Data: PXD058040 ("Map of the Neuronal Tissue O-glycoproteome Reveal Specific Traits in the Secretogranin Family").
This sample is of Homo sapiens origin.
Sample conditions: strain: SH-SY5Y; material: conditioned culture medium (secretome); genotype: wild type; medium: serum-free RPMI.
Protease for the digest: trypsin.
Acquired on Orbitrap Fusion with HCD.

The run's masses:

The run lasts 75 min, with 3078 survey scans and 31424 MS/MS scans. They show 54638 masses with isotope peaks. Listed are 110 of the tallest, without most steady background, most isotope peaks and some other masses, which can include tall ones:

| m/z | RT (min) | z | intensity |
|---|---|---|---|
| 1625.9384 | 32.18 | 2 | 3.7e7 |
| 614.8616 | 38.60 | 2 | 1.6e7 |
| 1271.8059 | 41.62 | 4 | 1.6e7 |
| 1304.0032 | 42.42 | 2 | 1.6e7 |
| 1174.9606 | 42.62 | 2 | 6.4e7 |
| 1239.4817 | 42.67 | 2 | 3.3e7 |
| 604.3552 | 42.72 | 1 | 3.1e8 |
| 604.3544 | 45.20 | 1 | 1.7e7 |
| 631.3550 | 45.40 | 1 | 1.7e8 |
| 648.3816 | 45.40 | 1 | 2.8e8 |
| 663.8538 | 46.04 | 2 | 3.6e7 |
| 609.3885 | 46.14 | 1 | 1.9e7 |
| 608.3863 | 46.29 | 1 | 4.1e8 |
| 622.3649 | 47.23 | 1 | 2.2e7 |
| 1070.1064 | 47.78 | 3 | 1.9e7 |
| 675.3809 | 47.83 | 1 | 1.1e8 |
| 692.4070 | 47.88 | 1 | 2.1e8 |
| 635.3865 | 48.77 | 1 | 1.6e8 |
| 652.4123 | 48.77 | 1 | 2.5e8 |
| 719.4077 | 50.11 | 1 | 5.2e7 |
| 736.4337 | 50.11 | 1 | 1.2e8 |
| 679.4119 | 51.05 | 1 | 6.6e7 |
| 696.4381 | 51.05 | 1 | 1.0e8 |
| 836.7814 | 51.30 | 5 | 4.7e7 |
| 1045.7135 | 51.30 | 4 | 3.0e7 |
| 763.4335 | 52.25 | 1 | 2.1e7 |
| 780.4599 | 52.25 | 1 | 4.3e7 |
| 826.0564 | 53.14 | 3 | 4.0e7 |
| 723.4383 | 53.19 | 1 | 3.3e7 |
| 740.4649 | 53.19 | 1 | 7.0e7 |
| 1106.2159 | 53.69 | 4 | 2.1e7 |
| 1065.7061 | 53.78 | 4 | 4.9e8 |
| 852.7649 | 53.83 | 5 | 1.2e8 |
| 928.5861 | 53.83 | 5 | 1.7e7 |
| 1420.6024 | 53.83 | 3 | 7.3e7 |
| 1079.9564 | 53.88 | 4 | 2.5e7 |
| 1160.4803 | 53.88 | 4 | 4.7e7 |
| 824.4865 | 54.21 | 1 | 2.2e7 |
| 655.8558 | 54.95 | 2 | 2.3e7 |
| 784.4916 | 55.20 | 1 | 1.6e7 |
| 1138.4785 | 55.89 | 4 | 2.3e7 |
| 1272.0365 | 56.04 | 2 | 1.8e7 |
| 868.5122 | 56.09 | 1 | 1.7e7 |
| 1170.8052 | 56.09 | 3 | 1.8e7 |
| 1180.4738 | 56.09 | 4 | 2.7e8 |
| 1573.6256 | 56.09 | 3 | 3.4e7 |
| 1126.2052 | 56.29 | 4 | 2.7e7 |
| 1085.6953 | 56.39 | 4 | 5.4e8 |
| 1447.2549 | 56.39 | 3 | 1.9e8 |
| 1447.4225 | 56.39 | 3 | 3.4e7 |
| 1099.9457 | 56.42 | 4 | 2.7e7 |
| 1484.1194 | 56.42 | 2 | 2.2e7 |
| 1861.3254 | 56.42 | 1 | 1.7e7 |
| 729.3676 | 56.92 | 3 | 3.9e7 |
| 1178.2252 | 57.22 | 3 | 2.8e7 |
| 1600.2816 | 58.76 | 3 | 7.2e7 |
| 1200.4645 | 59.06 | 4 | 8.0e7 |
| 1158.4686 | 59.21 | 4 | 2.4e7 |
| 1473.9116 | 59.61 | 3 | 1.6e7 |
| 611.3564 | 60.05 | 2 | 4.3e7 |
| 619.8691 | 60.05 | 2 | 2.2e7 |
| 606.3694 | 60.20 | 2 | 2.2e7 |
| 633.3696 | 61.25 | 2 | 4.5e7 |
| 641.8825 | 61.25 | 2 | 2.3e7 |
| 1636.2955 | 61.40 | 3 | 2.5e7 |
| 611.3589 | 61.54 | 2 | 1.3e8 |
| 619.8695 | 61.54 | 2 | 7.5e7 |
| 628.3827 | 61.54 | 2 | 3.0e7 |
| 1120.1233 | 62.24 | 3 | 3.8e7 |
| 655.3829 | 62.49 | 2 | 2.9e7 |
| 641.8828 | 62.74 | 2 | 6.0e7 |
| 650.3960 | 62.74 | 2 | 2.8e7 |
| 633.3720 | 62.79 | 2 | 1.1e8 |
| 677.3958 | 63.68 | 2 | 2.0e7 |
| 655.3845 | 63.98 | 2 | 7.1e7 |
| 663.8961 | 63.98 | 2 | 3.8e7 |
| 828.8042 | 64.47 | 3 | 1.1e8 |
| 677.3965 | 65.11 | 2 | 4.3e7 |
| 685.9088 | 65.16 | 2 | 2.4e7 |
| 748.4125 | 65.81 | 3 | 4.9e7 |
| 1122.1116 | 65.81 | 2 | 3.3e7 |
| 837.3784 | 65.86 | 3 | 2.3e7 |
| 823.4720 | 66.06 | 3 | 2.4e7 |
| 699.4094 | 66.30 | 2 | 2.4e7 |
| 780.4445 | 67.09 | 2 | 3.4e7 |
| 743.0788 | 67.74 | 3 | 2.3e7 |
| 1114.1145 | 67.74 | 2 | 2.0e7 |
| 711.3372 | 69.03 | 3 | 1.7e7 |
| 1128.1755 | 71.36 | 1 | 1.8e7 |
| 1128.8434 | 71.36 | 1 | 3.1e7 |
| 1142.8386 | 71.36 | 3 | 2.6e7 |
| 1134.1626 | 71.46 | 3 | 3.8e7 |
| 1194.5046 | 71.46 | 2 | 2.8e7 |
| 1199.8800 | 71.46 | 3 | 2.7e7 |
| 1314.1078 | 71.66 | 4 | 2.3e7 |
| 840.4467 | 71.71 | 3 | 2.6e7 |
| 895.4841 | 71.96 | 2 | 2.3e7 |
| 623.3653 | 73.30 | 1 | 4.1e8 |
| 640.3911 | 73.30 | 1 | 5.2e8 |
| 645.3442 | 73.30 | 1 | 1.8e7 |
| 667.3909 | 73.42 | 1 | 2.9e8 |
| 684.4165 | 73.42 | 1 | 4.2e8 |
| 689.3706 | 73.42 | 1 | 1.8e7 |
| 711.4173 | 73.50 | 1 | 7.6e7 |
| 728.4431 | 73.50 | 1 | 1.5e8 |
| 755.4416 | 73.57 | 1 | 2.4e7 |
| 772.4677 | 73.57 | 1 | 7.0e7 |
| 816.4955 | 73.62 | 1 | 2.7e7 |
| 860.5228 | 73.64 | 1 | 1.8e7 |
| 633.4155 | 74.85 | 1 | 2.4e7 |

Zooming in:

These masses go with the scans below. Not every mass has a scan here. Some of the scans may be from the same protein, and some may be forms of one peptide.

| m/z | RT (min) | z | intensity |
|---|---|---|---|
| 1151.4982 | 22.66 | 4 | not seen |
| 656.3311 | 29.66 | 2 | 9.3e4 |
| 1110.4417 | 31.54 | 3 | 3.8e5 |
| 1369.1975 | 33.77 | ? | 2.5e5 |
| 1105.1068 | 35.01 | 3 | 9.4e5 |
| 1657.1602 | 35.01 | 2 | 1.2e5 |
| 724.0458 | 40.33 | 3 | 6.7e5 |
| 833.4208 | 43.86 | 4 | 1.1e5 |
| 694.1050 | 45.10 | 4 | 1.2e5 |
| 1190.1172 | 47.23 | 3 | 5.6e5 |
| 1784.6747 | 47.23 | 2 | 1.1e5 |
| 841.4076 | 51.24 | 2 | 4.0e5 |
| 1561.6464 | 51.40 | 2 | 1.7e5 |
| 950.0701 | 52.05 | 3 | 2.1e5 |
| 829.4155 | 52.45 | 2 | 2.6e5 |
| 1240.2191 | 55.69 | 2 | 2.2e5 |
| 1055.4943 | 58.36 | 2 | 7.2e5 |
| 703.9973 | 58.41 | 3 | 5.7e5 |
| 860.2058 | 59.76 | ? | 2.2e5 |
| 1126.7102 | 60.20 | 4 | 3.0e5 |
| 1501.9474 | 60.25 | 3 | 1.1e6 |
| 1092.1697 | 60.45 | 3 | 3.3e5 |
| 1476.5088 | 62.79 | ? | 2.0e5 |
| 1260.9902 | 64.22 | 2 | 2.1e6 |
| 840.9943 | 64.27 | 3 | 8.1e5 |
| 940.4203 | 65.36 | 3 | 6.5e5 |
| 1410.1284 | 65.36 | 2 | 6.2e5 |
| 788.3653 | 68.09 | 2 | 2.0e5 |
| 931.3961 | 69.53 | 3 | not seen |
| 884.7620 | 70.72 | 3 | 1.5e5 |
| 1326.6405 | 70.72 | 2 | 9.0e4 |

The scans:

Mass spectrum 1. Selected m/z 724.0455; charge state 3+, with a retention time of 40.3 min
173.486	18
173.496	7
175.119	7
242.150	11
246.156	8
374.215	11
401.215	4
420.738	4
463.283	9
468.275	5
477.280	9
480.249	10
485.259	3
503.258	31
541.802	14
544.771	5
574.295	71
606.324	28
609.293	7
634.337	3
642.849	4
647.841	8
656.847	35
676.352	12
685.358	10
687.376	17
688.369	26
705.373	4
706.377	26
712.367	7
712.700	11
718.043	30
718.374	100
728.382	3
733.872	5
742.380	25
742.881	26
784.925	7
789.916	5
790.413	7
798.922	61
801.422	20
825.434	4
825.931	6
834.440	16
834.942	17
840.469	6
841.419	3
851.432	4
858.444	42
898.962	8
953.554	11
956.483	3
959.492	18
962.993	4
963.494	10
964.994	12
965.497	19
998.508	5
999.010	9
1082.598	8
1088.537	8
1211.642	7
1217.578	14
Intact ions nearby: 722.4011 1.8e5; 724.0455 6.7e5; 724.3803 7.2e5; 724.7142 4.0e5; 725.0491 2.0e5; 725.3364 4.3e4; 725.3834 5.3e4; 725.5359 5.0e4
Assigned peaks: 175.119 is y1+; 246.156 is y2+; 374.215 is y3+; 503.258 is y4+; 574.295 is y5+; 687.376 is y6+; 801.422 is y7+; 401.215 is y7++; 858.444 is y8+; 959.492 is y9+; 480.249 is y9++; 1088.537 is y10+; 544.771 is y10++; 1217.578 is y11+; 609.293 is y11++; 851.432 is y15++; 964.994 is y17++; 242.150 is b2+; 840.469 is b7+; 420.738 is b7++; 953.554 is b8+; 477.280 is b8++; 1082.598 is b9+; 541.802 is b9++; 1211.642 is b10+; 606.324 is b10++; 656.847 is b11++; 685.358 is b12++; 742.380 is b13++; 798.922 is b14++; 834.440 is b15++; 898.962 is b16++; 962.993 is b17++; 998.508 is b18++; 841.419 is y8-NH3+; 956.483 is y17-NH3++; 468.275 is b8-H2O++; 647.841 is b11-H2O++; 676.352 is b12-H2O++; 733.872 is b13-NH3++; 789.916 is b14-H2O++; 790.413 is b14-NH3++; 825.434 is b15-H2O++; 825.931 is b15-NH3++; 718.043 is precursor-H2O+++; 718.374 is precursor-NH3+++; 742.881 is b13++ M+1; 834.942 is b15++ M+1; 965.497 is y17++ M+1; 999.010 is b18++ M+1
Candidate sequences:
#1 LQNIRNTIEETGNLAEQAR	0.99
Protein: Laminin subunit gamma-1 (LAMC1, P11047)

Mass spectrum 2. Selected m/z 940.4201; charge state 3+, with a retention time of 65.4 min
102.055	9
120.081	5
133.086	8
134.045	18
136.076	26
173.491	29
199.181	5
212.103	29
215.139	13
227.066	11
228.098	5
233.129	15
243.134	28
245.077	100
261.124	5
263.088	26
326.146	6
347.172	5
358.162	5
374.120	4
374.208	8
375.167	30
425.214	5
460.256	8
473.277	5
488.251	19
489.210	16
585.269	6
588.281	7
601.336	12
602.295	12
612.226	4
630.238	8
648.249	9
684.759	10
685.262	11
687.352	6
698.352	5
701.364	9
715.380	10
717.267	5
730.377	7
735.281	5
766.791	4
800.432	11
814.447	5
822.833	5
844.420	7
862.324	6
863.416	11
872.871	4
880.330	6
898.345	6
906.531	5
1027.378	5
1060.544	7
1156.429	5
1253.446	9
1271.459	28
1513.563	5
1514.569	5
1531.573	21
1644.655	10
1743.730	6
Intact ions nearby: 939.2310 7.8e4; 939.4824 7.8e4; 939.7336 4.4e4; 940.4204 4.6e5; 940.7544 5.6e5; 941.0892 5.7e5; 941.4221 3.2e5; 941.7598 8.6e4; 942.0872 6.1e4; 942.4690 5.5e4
Assigned peaks: 134.045 is y1+; 263.088 is y2+; 863.416 is y7+; 648.249 is b7+; 735.281 is b8+; 898.345 is b9+; 1027.378 is b10+; 1156.429 is b11+; 1271.459 is b12+; 1531.573 is b14+; 1644.655 is b15+; 1743.730 is b16+; 245.077 is y2-H2O+; 358.162 is y3-H2O+; 228.098 is b3-H2O+; 630.238 is b7-H2O+; 717.267 is b8-H2O+; 880.330 is b9-H2O+; 1253.446 is b12-H2O+; 1513.563 is b14-H2O+; 212.103 is internal NP; 215.139 is internal LE-CO; 233.129 is internal PY-CO; 243.134 is internal LE; 261.124 is internal PY; 326.146 is internal NPN; 374.120 is internal EED; 374.208 is internal PYL; 375.167 is internal PNY; 425.214 is internal VNPN; 473.277 is internal PYLV; 488.251 is internal PNYL; 489.210 is internal NPNY; 601.336 is internal PNYLL; 730.377 is internal PNYLLE; 102.055 is imm. E; 136.076 is imm. Y; 1514.569 is b14-H2O+ M+1
Candidate sequences:
#1 GSTEGSESYEEDPYLVVNPNYLLED	0.99
Protein: DNA replication licensing factor MCM6 (MCM6, Q14566)

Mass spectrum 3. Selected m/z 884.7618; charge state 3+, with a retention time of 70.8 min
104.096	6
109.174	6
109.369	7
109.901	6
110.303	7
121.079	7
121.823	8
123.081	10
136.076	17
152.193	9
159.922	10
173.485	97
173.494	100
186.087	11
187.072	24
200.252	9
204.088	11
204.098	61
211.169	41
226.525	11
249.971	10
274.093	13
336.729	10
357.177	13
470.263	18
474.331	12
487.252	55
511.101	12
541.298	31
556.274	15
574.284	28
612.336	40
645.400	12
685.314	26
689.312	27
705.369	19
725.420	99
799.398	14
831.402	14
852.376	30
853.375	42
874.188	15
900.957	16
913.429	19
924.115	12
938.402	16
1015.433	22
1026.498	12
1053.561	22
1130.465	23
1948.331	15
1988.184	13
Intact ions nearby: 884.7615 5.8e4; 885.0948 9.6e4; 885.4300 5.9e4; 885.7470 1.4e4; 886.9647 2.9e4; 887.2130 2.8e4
Assigned peaks: 204.098 is y2+; 487.252 is y5+; 574.284 is y6+; 689.312 is y7+; 852.376 is y8+; 1015.433 is y9+; 1130.465 is y10+; 357.177 is b3+; 470.263 is b4+; 541.298 is b5+; 612.336 is b6+; 725.420 is b7+; 1053.561 is b10+; 186.087 is y2-H2O+; 187.072 is y2-NH3+; 556.274 is y6-H2O+; 136.076 is imm. Y
Candidate sequences:
#1 VEQIAAIAQELNELDYYDSPSVNA	0.99
Protein: Alpha-actinin-1 (ACTN1, P12814)

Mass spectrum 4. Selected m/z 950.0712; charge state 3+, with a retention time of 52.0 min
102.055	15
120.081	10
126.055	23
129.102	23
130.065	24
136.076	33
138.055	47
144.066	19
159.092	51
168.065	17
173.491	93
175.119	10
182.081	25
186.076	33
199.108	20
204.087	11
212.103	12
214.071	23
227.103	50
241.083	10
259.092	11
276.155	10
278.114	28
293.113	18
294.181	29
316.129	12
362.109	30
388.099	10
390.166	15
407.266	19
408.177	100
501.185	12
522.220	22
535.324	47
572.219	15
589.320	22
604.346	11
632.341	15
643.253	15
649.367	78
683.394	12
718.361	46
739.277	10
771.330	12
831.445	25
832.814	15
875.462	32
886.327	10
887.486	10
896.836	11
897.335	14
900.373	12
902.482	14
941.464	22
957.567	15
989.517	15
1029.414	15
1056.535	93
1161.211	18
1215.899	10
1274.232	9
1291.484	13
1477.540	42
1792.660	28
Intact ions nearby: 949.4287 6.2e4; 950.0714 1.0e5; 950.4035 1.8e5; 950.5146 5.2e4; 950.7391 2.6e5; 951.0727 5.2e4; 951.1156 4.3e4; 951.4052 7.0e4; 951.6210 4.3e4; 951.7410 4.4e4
Assigned peaks: 182.081 is y1+; 408.177 is y3+; 522.220 is y4+; 1056.535 is y9+; 771.330 is b6+; 900.373 is b7+; 1029.414 is b8+; 1291.484 is b10+; 1477.540 is b12+; 739.277 is b12++; 1792.660 is b14+; 896.836 is b14++; 293.113 is y2-H2O+; 390.166 is y3-H2O+; 941.464 is y8-H2O+; 227.103 is b4-NH3++; 294.181 is internal PPV; 407.266 is internal PPVI; 535.324 is internal PPVIQ; 649.367 is internal PPVIQN; 102.055 is imm. E; 136.076 is imm. Y; 159.092 is imm. W; 897.335 is b14++ M+1
Candidate sequences:
#1 KPEDWDEEM[+15.9949]DGEWEPPVIQNPEY	0.90
Protein: Calreticulin (CALR, P27797)

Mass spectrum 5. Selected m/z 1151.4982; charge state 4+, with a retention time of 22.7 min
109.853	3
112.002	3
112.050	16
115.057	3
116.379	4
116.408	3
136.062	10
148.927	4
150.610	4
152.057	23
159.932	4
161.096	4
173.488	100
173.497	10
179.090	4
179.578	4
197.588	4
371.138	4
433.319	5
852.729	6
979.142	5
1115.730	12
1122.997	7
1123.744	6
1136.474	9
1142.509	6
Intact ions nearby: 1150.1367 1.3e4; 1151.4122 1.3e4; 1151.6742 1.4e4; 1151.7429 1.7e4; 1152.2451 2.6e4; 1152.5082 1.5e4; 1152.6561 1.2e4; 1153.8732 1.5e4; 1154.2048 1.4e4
Assigned peaks: -
Candidate sequences: no peptide assigned

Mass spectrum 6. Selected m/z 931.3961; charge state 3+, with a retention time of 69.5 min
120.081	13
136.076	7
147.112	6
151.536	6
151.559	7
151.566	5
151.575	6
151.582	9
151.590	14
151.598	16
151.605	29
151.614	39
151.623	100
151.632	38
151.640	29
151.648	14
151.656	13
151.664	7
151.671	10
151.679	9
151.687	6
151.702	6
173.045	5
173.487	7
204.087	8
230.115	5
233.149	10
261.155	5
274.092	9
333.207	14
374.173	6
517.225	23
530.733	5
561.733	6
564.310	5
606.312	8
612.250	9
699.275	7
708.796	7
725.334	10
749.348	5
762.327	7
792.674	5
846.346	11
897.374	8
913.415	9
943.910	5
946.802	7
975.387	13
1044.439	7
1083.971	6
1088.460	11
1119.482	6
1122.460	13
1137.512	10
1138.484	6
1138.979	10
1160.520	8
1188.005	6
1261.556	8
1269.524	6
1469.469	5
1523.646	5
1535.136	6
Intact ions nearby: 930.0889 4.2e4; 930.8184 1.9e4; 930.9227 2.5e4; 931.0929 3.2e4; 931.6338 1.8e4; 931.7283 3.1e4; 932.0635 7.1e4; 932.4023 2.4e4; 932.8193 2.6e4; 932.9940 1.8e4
Assigned peaks: 147.112 is y1+; 261.155 is y2+; 699.275 is y5+; 846.346 is y6+; 975.387 is y7+; 1122.460 is y8+; 561.733 is y8++; 1269.524 is y9+; 708.796 is y10++; 1044.439 is y17++; 1138.484 is y19++; 1188.005 is y20++; 517.225 is b6+; 1261.556 is b14+; 1523.646 is b16+; 120.081 is imm. F; 136.076 is imm. Y; 1138.979 is y19++ M+1
Candidate sequences:
#1 GSDSAVTSSGDTPVDFFFEFC[+57.0215]DYNK	0.99
Protein: Fascin (FSCN1, Q16658)

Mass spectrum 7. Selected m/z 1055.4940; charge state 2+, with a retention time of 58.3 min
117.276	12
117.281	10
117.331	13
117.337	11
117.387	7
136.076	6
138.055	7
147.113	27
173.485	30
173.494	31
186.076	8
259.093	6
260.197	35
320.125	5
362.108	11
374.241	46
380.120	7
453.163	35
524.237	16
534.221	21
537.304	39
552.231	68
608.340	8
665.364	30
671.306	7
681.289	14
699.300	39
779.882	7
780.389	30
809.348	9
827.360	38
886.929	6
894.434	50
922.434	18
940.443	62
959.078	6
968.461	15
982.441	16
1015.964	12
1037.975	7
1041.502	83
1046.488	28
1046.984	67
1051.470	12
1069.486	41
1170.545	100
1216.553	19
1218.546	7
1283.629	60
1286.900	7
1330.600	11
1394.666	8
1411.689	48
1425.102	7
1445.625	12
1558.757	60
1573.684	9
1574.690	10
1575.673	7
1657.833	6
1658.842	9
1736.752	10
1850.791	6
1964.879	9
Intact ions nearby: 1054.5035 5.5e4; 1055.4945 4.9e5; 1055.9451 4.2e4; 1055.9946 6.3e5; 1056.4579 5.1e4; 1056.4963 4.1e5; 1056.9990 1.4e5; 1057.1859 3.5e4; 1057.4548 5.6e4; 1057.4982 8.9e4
Assigned peaks: 147.113 is y1+; 260.197 is y2+; 374.241 is y3+; 537.304 is y4+; 608.340 is y5+; 665.364 is y6+; 780.389 is y7+; 894.434 is y8+; 1041.502 is y9+; 1170.545 is y10+; 1283.629 is y11+; 1411.689 is y12+; 1558.757 is y13+; 779.882 is y13++; 1657.833 is y14+; 886.929 is y15++; 968.461 is y16++; 453.163 is b4+; 552.231 is b5+; 699.300 is b6+; 827.360 is b7+; 940.443 is b8+; 1069.486 is b9+; 1216.553 is b10+; 1330.600 is b11+; 1445.625 is b12+; 1573.684 is b14+; 1736.752 is b15+; 1850.791 is b16+; 1394.666 is y12-NH3+; 320.125 is b3-H2O+; 534.221 is b5-H2O+; 681.289 is b6-H2O+; 809.348 is b7-H2O+; 922.434 is b8-H2O+; 1051.470 is b9-H2O+; 524.237 is a5+; 671.306 is a6+; 1046.488 is precursor-H2O++; 1046.984 is precursor-NH3++; 136.076 is imm. Y; 1574.690 is b14+ M+1; 1658.842 is y14+ M+1
Candidate sequences:
#1 SSYDVFQLEFNDGAYNIK	0.99
Protein: Fascin (FSCN1, Q16658)

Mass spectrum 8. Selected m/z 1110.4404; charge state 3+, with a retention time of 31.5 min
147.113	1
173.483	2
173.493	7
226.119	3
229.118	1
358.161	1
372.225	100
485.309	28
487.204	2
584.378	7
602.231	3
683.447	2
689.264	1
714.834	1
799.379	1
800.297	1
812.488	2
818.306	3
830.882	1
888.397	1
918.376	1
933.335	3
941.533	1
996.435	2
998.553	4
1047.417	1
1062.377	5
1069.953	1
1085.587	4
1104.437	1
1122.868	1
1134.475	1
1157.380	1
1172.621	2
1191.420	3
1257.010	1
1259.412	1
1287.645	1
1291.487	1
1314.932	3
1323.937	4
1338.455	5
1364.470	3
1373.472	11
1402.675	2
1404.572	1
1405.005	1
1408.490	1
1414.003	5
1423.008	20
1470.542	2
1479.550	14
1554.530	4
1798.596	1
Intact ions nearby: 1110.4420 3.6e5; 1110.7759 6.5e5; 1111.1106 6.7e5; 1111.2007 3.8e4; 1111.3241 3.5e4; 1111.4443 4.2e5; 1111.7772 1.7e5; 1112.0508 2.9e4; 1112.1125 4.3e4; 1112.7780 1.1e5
Assigned peaks: 147.113 is y1+; 372.225 is y3+; 485.309 is y4+; 584.378 is y5+; 683.447 is y6+; 812.488 is y7+; 941.533 is y8+; 998.553 is y9+; 1085.587 is y10+; 1172.621 is y11+; 1287.645 is y12+; 1402.675 is y13+; 830.882 is y15++; 888.397 is y16++; 996.435 is y18++; 1069.953 is y19++; 1134.475 is y20++; 229.118 is b2+; 358.161 is b3+; 487.204 is b4+; 602.231 is b5+; 689.264 is b6+; 818.306 is b7+; 933.335 is b8+; 1062.377 is b9+; 1191.420 is b10+; 1338.455 is b11+; 1554.530 is b13+; 1798.596 is b15+; 800.297 is b7-H2O+; 1104.437 is precursor-H2O+++; 226.119 is internal PQ
Candidate sequences:
#1 EVEEDSEDEEM[+15.9949]SEDEEDDSSGEEVVIPQK	0.99
Protein: Nucleolin (NCL, P19338)

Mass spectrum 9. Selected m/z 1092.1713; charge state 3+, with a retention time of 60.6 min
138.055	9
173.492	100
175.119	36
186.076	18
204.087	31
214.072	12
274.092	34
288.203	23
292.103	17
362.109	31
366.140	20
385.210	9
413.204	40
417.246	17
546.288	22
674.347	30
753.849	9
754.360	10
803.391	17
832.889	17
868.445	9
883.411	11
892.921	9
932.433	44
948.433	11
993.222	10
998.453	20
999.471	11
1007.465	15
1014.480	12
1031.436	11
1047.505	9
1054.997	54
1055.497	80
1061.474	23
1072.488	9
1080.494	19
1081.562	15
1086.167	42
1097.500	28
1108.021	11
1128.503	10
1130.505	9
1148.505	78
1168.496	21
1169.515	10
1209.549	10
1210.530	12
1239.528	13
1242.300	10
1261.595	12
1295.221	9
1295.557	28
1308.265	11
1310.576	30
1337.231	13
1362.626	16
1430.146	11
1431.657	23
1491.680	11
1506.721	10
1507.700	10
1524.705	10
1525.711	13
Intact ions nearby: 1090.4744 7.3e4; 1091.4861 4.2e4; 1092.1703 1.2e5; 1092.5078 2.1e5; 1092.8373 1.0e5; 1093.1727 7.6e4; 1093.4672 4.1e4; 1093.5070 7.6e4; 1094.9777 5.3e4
Assigned peaks: 175.119 is y1+; 288.203 is y2+; 417.246 is y3+; 546.288 is y4+; 674.347 is y5+; 803.391 is y6+; 932.433 is y7+; 1061.474 is y8+; 1148.505 is y9+; 1261.595 is y10+; 1362.626 is y11+; 1491.680 is y12+; 1431.657 is y26++; 413.204 is b4+; 1168.496 is b11+; 1239.528 is b12+; 1310.576 is b13+; 1524.705 is b15+; 1130.505 is y9-H2O+; 385.210 is a4+; 1086.167 is precursor-H2O+++; 1525.711 is b15+ M+1
Candidate sequences:
#1 TDPVPEEGEDVAATISATETLSEEEQEELR	0.99
Protein: Tumor protein D52 (TPD52, P55327)

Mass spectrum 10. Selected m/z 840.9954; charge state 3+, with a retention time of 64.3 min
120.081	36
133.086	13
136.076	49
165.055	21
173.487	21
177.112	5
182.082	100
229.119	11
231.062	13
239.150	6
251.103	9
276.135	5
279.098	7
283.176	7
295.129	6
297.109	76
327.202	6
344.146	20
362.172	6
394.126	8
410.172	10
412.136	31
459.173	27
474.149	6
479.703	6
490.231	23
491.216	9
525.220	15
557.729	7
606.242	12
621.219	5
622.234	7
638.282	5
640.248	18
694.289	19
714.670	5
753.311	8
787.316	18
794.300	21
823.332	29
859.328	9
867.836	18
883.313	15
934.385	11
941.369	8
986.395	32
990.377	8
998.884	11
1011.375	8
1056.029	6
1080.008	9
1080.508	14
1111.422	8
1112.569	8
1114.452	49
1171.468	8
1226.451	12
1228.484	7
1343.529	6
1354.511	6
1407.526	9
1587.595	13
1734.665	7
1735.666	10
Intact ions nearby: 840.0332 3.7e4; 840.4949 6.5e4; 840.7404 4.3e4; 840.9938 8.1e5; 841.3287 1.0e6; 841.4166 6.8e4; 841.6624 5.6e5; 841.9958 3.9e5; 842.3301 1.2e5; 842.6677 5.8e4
Assigned peaks: 182.082 is y1+; 297.109 is y2+; 412.136 is y3+; 525.220 is y4+; 640.248 is y5+; 787.316 is y6+; 934.385 is y7+; 1407.526 is y12+; 362.172 is b3+; 490.231 is b4+; 694.289 is b6+; 823.332 is b7+; 986.395 is b8+; 1114.452 is b9+; 1171.468 is b10+; 1343.529 is b12+; 1587.595 is b14+; 1734.665 is b15+; 279.098 is y2-H2O+; 394.126 is y3-H2O+; 622.234 is y5-H2O+; 229.119 is internal DL; 231.062 is internal DD; 276.135 is internal FQ; 344.146 is internal DLD; 410.172 is internal FFD; 459.173 is internal DLDD; 491.216 is internal FDLD; 120.081 is imm. F; 136.076 is imm. Y; 1735.666 is b15+ M+1
Candidate sequences:
#1 VDFQGM[+15.9949]EYQGGDDEFFDLDDY	0.99
Protein: Eukaryotic peptide chain release factor subunit 1 (ETF1, P62495)

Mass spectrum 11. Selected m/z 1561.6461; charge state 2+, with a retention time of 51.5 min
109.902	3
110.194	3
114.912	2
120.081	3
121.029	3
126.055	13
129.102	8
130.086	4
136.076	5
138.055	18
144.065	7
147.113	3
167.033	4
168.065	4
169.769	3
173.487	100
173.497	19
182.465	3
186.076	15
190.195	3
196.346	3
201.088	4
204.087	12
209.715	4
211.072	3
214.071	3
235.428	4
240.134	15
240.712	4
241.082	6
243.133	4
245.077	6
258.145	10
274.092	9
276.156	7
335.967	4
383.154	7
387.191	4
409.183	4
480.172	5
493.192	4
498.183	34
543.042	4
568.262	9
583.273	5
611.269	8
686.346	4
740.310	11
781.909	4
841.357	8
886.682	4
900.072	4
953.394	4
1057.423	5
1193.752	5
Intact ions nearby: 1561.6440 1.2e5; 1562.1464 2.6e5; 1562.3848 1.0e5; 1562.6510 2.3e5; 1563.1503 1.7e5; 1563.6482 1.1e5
Assigned peaks: 147.113 is y1+; 276.156 is y2+; 568.262 is y4+; 841.357 is y7+; 1057.423 is y9+; 383.154 is b4+; 498.183 is b5+; 611.269 is b6+; 740.310 is b7+; 129.102 is y1-H2O+; 130.086 is y1-NH3+; 258.145 is y2-H2O+; 387.191 is y3-H2O+; 480.172 is b5-H2O+; 240.134 is a3+; 583.273 is a6+; 493.192 is internal FEES; 120.081 is imm. F; 136.076 is imm. Y
Candidate sequences:
#1 [-17.0265]-QGVDDIEKFEDEGAGFEESSETGDYEEK	0.90
Protein: Microtubule-associated protein 1B (MAP1B, P46821)

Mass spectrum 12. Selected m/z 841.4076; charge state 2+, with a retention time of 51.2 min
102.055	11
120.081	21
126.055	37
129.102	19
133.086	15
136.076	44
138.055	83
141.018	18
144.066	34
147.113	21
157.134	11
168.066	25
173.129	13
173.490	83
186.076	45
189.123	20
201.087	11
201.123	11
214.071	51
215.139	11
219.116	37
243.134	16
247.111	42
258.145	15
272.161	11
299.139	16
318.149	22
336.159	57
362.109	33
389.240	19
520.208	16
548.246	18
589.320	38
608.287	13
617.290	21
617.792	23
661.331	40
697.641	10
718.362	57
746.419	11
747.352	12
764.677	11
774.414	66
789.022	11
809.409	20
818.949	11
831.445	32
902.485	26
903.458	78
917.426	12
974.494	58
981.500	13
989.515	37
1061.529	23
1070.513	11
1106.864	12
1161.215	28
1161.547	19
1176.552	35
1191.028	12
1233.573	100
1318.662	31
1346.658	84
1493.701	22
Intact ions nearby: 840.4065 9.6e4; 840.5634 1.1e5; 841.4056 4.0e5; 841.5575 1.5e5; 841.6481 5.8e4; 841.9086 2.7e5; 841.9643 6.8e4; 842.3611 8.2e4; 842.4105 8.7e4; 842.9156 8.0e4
Assigned peaks: 189.123 is y2+; 336.159 is y3+; 548.246 is b4+; 661.331 is b5+; 774.414 is b6+; 903.458 is b7+; 974.494 is b8+; 1061.529 is b9+; 1176.552 is b10+; 1233.573 is b11+; 617.290 is b11++; 1346.658 is b12+; 1493.701 is b13+; 747.352 is b13++; 272.161 is y3-CH4SO+; 318.149 is y3-H2O+; 608.287 is b11-H2O++; 746.419 is a6+; 1318.662 is a12+; 809.409 is precursor-CH4SO++; 102.055 is imm. E; 120.081 is imm. F; 617.792 is b11++ M+1
Candidate sequences:
#1 RFDEILEASDGIM[+15.9949]VA	0.99
Protein: Pyruvate kinase PKM (PKM, P14618)

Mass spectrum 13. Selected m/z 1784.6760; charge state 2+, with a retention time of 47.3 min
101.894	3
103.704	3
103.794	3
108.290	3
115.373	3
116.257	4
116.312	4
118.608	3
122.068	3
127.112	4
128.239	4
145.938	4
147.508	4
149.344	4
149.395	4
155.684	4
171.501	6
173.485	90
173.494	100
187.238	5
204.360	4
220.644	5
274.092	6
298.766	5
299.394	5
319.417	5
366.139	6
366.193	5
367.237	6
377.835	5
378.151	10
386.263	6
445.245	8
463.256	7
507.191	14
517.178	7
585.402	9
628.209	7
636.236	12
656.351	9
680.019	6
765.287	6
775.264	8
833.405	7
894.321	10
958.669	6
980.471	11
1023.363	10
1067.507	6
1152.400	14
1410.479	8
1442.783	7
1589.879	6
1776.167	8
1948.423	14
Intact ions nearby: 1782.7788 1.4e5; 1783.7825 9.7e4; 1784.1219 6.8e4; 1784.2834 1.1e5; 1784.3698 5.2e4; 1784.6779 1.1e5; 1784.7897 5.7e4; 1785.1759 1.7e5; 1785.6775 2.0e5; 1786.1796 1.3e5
Assigned peaks: 378.151 is y3+; 507.191 is y4+; 636.236 is y5+; 765.287 is y6+; 894.321 is y7+; 1023.363 is y8+; 1152.400 is y9+; 1410.479 is y11+; 463.256 is b4+; 833.405 is b8+; 980.471 is b9+; 1067.507 is b10+; 445.245 is b4-H2O+; 1776.167 is precursor-NH3++; 517.178 is internal EEEE
Candidate sequences:
#1 VYSLPDGTFSSDEDEEEEEEEEEEEEEEET	0.90
Protein: Eukaryotic translation initiation factor 3 subunit D (EIF3D, O15371)

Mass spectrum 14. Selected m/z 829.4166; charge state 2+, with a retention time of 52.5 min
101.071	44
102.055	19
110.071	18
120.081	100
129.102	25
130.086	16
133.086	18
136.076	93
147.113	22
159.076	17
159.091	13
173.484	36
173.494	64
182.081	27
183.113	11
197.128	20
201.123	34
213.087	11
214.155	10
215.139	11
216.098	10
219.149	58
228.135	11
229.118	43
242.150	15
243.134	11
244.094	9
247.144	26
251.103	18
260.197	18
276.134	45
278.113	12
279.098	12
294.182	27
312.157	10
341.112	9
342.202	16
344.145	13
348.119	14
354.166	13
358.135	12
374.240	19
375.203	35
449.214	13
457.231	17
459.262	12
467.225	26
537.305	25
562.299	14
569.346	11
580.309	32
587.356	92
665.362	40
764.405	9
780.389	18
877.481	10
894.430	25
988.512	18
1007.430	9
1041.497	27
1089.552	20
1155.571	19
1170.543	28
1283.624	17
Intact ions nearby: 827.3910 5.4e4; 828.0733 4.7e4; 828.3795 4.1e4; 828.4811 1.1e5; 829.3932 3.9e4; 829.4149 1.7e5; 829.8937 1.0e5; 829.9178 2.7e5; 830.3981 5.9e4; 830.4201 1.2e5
Against scan 7, the neutral mass is about 452.15 Da lighter. Shared peaks include scan 7's y3+, y4+, y6+, y7+, y8+, y9+, y10+ and y11+. Shifted by that mass: that scan's b6+ to 247.144 (b2+ here), b7+ to 375.203 (b3+ here), b10+ to 764.405 (b6+ here).
Assigned peaks: 147.113 is y1+; 260.197 is y2+; 374.240 is y3+; 537.305 is y4+; 665.362 is y6+; 780.389 is y7+; 894.430 is y8+; 1041.497 is y9+; 1170.543 is y10+; 1283.624 is y11+; 247.144 is b2+; 375.203 is b3+; 764.405 is b6+; 129.102 is y1-H2O+; 130.086 is y1-NH3+; 219.149 is a2+; 244.094 is internal DGA; 358.135 is internal NDGA; 101.071 is imm. Q; 102.055 is imm. E; 120.081 is imm. F; 136.076 is imm. Y
Candidate sequences:
#1 VFQLEFNDGAYNIK	0.99
Protein: Fascin (FSCN1, Q16658)

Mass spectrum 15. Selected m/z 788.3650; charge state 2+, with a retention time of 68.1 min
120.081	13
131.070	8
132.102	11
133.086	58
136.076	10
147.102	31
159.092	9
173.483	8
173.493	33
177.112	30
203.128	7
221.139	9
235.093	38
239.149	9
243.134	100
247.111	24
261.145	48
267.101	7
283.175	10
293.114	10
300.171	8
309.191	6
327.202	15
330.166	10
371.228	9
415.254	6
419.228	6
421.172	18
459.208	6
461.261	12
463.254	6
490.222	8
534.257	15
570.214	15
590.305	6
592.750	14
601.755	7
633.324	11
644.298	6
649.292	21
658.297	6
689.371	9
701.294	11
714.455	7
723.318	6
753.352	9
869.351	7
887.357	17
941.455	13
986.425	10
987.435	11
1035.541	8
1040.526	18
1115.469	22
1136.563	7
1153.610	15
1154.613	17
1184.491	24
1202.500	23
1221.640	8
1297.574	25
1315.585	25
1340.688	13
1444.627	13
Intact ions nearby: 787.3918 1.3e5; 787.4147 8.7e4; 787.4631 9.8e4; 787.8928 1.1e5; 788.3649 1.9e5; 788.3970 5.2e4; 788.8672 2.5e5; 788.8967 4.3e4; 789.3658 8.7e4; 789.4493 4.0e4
Assigned peaks: 132.102 is y1+; 261.145 is y2+; 461.261 is y4+; 590.305 is y5+; 689.371 is y6+; 293.114 is b2+; 701.294 is b6+; 887.357 is b8+; 986.425 is b9+; 1115.469 is b10+; 1202.500 is b11+; 1315.585 is b12+; 1444.627 is b13+; 243.134 is y2-H2O+; 869.351 is b8-H2O+; 1184.491 is b11-H2O+; 1297.574 is b12-H2O+; 330.166 is internal ESI; 459.208 is internal ESIE; 120.081 is imm. F; 136.076 is imm. Y; 987.435 is b9+ M+1
Candidate sequences:
#1 EYFGGFGEVESIEL	0.99
Protein: Heterogeneous nuclear ribonucleoprotein D0 (HNRNPD, Q14103)

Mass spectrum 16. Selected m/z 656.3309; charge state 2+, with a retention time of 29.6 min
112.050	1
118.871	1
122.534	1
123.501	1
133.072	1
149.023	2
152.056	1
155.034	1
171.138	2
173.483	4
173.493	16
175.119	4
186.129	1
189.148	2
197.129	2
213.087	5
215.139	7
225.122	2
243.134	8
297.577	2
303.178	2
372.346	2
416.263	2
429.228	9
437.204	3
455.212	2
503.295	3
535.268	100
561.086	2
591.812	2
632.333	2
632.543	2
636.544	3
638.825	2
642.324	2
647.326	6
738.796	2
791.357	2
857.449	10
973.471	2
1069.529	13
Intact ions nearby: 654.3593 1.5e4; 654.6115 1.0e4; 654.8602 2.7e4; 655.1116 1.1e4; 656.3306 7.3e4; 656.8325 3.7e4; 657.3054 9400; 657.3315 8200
Assigned peaks: 175.119 is y1+; 303.178 is y2+; 416.263 is y3+; 503.295 is y4+; 632.333 is y5+; 857.449 is y7+; 429.228 is y7++; 1069.529 is y9+; 535.268 is y9++; 591.812 is y10++; 243.134 is b2+; 455.212 is b4+; 225.122 is b2-H2O+; 437.204 is b4-H2O+; 791.357 is b7-H2O+; 215.139 is a2+; 647.326 is precursor-H2O++; 213.087 is internal PD
Candidate sequences:
#1 ELPDPQESIQR	0.99
Protein: Serotransferrin (TF, Q29443, Bos taurus), a common contaminant

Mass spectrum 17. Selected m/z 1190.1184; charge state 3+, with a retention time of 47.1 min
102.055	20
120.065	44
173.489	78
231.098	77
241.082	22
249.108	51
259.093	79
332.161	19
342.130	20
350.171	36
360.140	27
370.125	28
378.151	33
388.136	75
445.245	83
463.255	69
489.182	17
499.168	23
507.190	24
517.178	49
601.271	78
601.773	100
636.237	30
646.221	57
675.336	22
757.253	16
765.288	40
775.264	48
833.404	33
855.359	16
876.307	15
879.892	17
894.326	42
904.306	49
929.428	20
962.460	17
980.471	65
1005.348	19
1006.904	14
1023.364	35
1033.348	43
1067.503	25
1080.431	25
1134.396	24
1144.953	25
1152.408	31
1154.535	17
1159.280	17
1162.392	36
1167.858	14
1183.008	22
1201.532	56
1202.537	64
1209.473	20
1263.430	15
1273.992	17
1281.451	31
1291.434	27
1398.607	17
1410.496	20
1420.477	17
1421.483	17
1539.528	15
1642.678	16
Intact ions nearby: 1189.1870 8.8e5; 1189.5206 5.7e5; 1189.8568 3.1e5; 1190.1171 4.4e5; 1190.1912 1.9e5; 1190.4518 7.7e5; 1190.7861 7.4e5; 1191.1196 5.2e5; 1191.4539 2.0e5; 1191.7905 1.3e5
The same neutral mass as scan 13, at another charge and at about the same time. The peaks in common include scan 13's b10+, y3+, y4+, y5+, y7+, y8+, y9+ and y11+.
Assigned peaks: 120.065 is y1+; 249.108 is y2+; 378.151 is y3+; 507.190 is y4+; 636.237 is y5+; 894.326 is y7+; 1023.364 is y8+; 1152.408 is y9+; 1281.451 is y10+; 1410.496 is y11+; 1539.528 is y12+; 350.171 is b3+; 463.255 is b4+; 675.336 is b6+; 833.404 is b8+; 980.471 is b9+; 1067.503 is b10+; 1154.535 is b11+; 1398.607 is b13+; 1642.678 is b15+; 102.055 is y1-H2O+; 231.098 is y2-H2O+; 360.140 is y3-H2O+; 489.182 is y4-H2O+; 876.307 is y7-H2O+; 1005.348 is y8-H2O+; 1134.396 is y9-H2O+; 1263.430 is y10-H2O+; 332.161 is b3-H2O+; 445.245 is b4-H2O+; 962.460 is b9-H2O+; 241.082 is internal EE-H2O; 259.093 is internal EE; 370.125 is internal EEE-H2O; 388.136 is internal EEE; 517.178 is internal EEEE
Candidate sequences:
#1 VYSLPDGTFSSDEDEEEEEEEEEEEEEEET	0.99
Protein: Eukaryotic translation initiation factor 3 subunit D (EIF3D, O15371)

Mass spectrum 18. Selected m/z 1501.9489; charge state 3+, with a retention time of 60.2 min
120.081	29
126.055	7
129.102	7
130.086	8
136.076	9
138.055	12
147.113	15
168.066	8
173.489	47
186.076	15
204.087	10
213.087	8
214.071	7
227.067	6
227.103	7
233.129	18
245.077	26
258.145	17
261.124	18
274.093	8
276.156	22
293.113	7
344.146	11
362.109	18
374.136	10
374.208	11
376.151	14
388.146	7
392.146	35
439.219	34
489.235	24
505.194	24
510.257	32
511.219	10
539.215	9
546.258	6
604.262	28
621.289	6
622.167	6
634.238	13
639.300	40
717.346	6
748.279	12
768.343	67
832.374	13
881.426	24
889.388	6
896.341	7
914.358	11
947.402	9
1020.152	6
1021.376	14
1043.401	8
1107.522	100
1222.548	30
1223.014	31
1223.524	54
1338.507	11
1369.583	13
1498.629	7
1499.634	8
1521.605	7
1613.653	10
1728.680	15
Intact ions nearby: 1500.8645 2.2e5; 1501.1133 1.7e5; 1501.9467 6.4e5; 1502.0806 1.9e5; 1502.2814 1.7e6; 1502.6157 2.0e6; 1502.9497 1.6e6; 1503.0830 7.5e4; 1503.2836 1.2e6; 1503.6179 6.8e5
Assigned peaks: 147.113 is y1+; 276.156 is y2+; 439.219 is y3+; 510.257 is y4+; 639.300 is y5+; 768.343 is y6+; 881.426 is y7+; 1107.522 is y9+; 1222.548 is y10+; 1369.583 is y11+; 1498.629 is y12+; 1613.653 is y13+; 1728.680 is y14+; 1223.014 is y20++; 245.077 is b2+; 392.146 is b3+; 539.215 is b4+; 914.358 is b7+; 1043.401 is b8+; 129.102 is y1-H2O+; 130.086 is y1-NH3+; 258.145 is y2-H2O+; 621.289 is y5-H2O+; 227.067 is b2-H2O+; 374.136 is b3-H2O+; 896.341 is b7-H2O+; 511.219 is a4+; 213.087 is internal PD; 227.103 is internal PE; 233.129 is internal PY-CO; 261.124 is internal PY; 293.113 is internal YE; 344.146 is internal LDD; 374.208 is internal PYL; 376.151 is internal PDY; 388.146 is internal NGTD; 489.235 is internal DPYL; 505.194 is internal PDYE; 604.262 is internal PYLDD; 634.238 is internal PDYEE; 717.346 is internal PYLDDI; 748.279 is internal PDYEEN; 120.081 is imm. F; 136.076 is imm. Y; 1223.524 is y20++ M+1; 1499.634 is y12+ M+1
Candidate sequences:
#1 EDFFPDYEENGTDLSGAGDPYLDDIDDEM[+15.9949]DPEIEEAYEK	0.99
Protein: Polyadenylate-binding protein-interacting protein 1 (PAIP1, Q9H074)

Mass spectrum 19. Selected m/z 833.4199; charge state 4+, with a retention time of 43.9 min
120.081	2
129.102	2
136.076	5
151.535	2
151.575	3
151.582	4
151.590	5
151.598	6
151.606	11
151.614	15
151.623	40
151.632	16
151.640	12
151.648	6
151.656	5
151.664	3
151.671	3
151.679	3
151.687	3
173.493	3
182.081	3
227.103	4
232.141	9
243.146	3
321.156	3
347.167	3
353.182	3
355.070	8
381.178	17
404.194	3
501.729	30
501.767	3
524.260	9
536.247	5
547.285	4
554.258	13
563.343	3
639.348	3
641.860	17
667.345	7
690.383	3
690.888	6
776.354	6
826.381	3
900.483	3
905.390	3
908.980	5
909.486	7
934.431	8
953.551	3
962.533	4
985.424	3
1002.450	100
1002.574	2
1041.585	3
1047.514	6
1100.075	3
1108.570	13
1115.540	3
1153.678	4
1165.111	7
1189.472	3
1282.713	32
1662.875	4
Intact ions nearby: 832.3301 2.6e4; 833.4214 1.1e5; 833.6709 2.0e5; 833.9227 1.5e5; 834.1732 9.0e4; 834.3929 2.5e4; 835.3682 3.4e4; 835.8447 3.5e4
Assigned peaks: 232.141 is y2+; 347.167 is y3+; 547.285 is y5+; 776.354 is y7+; 905.390 is y8+; 1002.450 is y9+; 501.729 is y9++; 1115.540 is y10+; 243.146 is b2+; 953.551 is b8+; 1153.678 is b10+; 1282.713 is b11+; 641.860 is b11++; 690.383 is b12++; 1662.875 is b15+; 908.980 is b17++; 1108.570 is b21++; 1165.111 is b22++; 985.424 is y9-NH3+; 826.381 is y16-NH3++; 227.103 is internal EP; 381.178 is internal EPPG; 554.258 is internal PGPSTN; 909.486 is b17++ M+1
Candidate sequences:
#1 NKVNRLLDSLEPPGEPGPSTNIPENDTVDGR	0.90
Protein: Protein TFG (TFG, Q92734)

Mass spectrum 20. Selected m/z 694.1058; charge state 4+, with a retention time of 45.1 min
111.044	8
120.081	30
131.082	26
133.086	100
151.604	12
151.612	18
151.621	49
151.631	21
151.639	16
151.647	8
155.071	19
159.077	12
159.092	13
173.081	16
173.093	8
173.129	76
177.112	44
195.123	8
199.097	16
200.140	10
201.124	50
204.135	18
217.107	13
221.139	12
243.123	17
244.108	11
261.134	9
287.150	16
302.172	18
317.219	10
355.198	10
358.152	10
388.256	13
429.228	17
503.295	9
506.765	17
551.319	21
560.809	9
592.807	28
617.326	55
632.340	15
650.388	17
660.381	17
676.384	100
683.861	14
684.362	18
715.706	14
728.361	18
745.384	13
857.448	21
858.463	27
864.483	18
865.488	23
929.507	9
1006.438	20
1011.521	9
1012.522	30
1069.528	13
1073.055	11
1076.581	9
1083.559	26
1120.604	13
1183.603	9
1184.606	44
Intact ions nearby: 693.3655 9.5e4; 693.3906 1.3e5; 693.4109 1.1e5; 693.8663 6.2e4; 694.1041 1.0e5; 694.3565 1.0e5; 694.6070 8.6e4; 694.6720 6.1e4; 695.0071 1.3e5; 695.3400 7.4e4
Assigned peaks: 503.295 is y4+; 632.340 is y5+; 857.448 is y7+; 429.228 is y7++; 1069.528 is y9+; 159.077 is b2+; 131.082 is a2+; 159.092 is imm. W
Candidate sequences:
#1 SAGWN[+0.9840]IPMAKLYKELPDPQESIQR picked at isotope +1	0.80
Protein: Serotransferrin (TF, Q29443, Bos taurus), a common contaminant, if the peptide is right

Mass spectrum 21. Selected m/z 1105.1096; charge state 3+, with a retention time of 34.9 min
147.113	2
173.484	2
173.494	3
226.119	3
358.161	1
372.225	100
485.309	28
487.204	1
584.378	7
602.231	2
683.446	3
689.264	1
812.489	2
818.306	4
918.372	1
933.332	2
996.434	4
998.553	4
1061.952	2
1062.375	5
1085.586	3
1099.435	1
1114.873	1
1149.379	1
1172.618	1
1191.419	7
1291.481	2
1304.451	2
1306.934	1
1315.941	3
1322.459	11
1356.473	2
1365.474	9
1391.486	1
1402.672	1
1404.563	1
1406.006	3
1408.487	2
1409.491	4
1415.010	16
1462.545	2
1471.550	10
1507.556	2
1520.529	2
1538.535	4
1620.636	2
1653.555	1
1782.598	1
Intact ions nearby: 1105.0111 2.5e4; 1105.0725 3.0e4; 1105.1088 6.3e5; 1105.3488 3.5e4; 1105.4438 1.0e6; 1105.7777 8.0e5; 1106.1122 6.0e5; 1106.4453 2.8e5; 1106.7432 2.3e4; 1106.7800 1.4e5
Compared with scan 8, this peptide measures about 15.99 Da lighter. Shared peaks include that scan's y5+, y6+, y7+, y9+, y10+, y11+, y13+ and y18++. Shifted by that mass, divided by the ion's charge: that scan's b11+ to 1322.459, b13+ to 1538.535, b15+ to 1782.598, y19++ to 1061.952.
Assigned peaks: 147.113 is y1+; 372.225 is y3+; 485.309 is y4+; 584.378 is y5+; 683.446 is y6+; 812.489 is y7+; 998.553 is y9+; 1085.586 is y10+; 1172.618 is y11+; 1402.672 is y13+; 996.434 is y18++; 1061.952 is y19++; 358.161 is b3+; 487.204 is b4+; 602.231 is b5+; 689.264 is b6+; 818.306 is b7+; 933.332 is b8+; 1062.375 is b9+; 1191.419 is b10+; 1322.459 is b11+; 1409.491 is b12+; 1538.535 is b13+; 1653.555 is b14+; 1782.598 is b15+; 1304.451 is b11-H2O+; 1391.486 is b12-H2O+; 1520.529 is b13-H2O+; 1099.435 is precursor-NH3+++; 226.119 is internal PQ
Candidate sequences:
#1 EVEEDSEDEEMSEDEEDDSSGEEVVIPQK	0.99
Protein: Nucleolin (NCL, P19338)

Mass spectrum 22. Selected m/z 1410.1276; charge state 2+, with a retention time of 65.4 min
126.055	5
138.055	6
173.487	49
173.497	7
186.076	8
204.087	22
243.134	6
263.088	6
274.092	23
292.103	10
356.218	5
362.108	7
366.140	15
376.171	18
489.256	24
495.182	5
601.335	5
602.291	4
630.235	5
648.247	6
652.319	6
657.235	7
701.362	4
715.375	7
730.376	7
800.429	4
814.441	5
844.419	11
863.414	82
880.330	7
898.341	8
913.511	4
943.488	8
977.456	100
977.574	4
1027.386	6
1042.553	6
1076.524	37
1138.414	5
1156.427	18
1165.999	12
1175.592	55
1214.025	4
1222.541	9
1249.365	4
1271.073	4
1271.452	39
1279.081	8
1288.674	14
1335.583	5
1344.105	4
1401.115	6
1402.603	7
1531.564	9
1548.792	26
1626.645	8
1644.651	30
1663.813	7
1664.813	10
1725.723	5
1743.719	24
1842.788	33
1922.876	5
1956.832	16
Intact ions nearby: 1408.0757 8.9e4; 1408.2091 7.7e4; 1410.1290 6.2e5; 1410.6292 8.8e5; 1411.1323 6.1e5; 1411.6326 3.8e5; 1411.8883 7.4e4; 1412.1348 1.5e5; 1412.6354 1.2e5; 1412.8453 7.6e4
The same neutral mass as scan 2, at another charge and at about the same time. Shared peaks include that scan's b10+, b11+, b12+, b14+, b15+, b16+, y2+ and y7+.
Assigned peaks: 263.088 is y2+; 376.171 is y3+; 489.256 is y4+; 652.319 is y5+; 863.414 is y7+; 977.456 is y8+; 1076.524 is y9+; 1175.592 is y10+; 1288.674 is y11+; 1548.792 is y13+; 1663.813 is y14+; 648.247 is b7+; 898.341 is b9+; 1027.386 is b10+; 1156.427 is b11+; 1271.452 is b12+; 1531.564 is b14+; 1644.651 is b15+; 1743.719 is b16+; 1842.788 is b17+; 1956.832 is b18+; 630.235 is b7-H2O+; 880.330 is b9-H2O+; 1138.414 is b11-H2O+; 1626.645 is b15-H2O+; 1725.723 is b16-H2O+; 1401.115 is precursor-H2O++; 243.134 is internal LE; 356.218 is internal LLE; 601.335 is internal PNYLL; 730.376 is internal PNYLLE; 1664.813 is y14+ M+1
Candidate sequences:
#1 GSTEGSESYEEDPYLVVNPNYLLED	0.99
Protein: DNA replication licensing factor MCM6 (MCM6, Q14566)

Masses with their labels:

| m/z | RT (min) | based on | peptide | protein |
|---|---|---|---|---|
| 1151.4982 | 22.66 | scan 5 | unlabelled | - |
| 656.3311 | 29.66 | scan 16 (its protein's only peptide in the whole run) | ELPDPQESIQR | TF of Bos taurus, a contaminant (rests on one peptide) |
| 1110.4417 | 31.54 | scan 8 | EVEEDSEDEEM[+15.9949]SEDEEDDSSGEEVVIPQK | NCL |
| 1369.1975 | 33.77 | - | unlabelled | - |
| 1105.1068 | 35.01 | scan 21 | EVEEDSEDEEMSEDEEDDSSGEEVVIPQK | NCL |
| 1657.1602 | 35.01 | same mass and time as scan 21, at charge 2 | EVEEDSEDEEMSEDEEDDSSGEEVVIPQK | NCL |
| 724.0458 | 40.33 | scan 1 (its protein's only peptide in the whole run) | LQNIRNTIEETGNLAEQAR | LAMC1 (rests on one peptide) |
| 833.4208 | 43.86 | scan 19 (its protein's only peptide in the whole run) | NKVNRLLDSLEPPGEPGPSTNIPENDTVDGR | TFG (rests on one peptide) |
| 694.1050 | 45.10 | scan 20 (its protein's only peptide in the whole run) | SAGWN[+0.9840]IPMAKLYKELPDPQESIQR picked at isotope +1 (uncertain) | TF of Bos taurus, a contaminant, if the peptide is right (rests on one peptide) |
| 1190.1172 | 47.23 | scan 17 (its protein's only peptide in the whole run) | VYSLPDGTFSSDEDEEEEEEEEEEEEEEET | EIF3D (rests on one peptide) |
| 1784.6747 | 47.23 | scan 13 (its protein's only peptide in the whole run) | VYSLPDGTFSSDEDEEEEEEEEEEEEEEET | EIF3D (rests on one peptide) |
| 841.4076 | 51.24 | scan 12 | RFDEILEASDGIM[+15.9949]VA | PKM |
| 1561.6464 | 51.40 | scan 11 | [-17.0265]-QGVDDIEKFEDEGAGFEESSETGDYEEK | MAP1B |
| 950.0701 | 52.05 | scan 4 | KPEDWDEEM[+15.9949]DGEWEPPVIQNPEY | CALR |
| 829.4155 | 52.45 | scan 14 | VFQLEFNDGAYNIK | FSCN1 |
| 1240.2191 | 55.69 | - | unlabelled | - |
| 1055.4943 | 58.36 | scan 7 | SSYDVFQLEFNDGAYNIK | FSCN1 |
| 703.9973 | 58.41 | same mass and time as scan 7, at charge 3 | SSYDVFQLEFNDGAYNIK | FSCN1 |
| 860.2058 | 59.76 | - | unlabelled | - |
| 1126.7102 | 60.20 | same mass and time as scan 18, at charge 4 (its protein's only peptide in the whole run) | EDFFPDYEENGTDLSGAGDPYLDDIDDEM[+15.9949]DPEIEEAYEK | PAIP1 (rests on one peptide) |
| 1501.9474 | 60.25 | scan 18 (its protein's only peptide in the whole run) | EDFFPDYEENGTDLSGAGDPYLDDIDDEM[+15.9949]DPEIEEAYEK | PAIP1 (rests on one peptide) |
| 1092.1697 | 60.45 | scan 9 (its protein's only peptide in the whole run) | TDPVPEEGEDVAATISATETLSEEEQEELR | TPD52 (rests on one peptide) |
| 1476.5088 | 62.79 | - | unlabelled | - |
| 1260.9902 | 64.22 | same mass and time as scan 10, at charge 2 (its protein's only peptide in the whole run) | VDFQGM[+15.9949]EYQGGDDEFFDLDDY | ETF1 (rests on one peptide) |
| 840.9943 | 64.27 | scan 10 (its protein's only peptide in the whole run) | VDFQGM[+15.9949]EYQGGDDEFFDLDDY | ETF1 (rests on one peptide) |
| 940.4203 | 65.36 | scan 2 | GSTEGSESYEEDPYLVVNPNYLLED | MCM6 |
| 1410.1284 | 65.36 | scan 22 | GSTEGSESYEEDPYLVVNPNYLLED | MCM6 |
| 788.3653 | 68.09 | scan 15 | EYFGGFGEVESIEL | HNRNPD |
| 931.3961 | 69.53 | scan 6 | GSDSAVTSSGDTPVDFFFEFC[+57.0215]DYNK | FSCN1 |
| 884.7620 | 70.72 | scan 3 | VEQIAAIAQELNELDYYDSPSVNA | ACTN1 |
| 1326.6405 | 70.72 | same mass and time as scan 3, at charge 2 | VEQIAAIAQELNELDYYDSPSVNA | ACTN1 |

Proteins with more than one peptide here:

- Scans 6, 7 and 14: 3 peptides of Fascin (FSCN1, Q16658). These scans cover residues 409-426 and 436-460 of its 493 residues.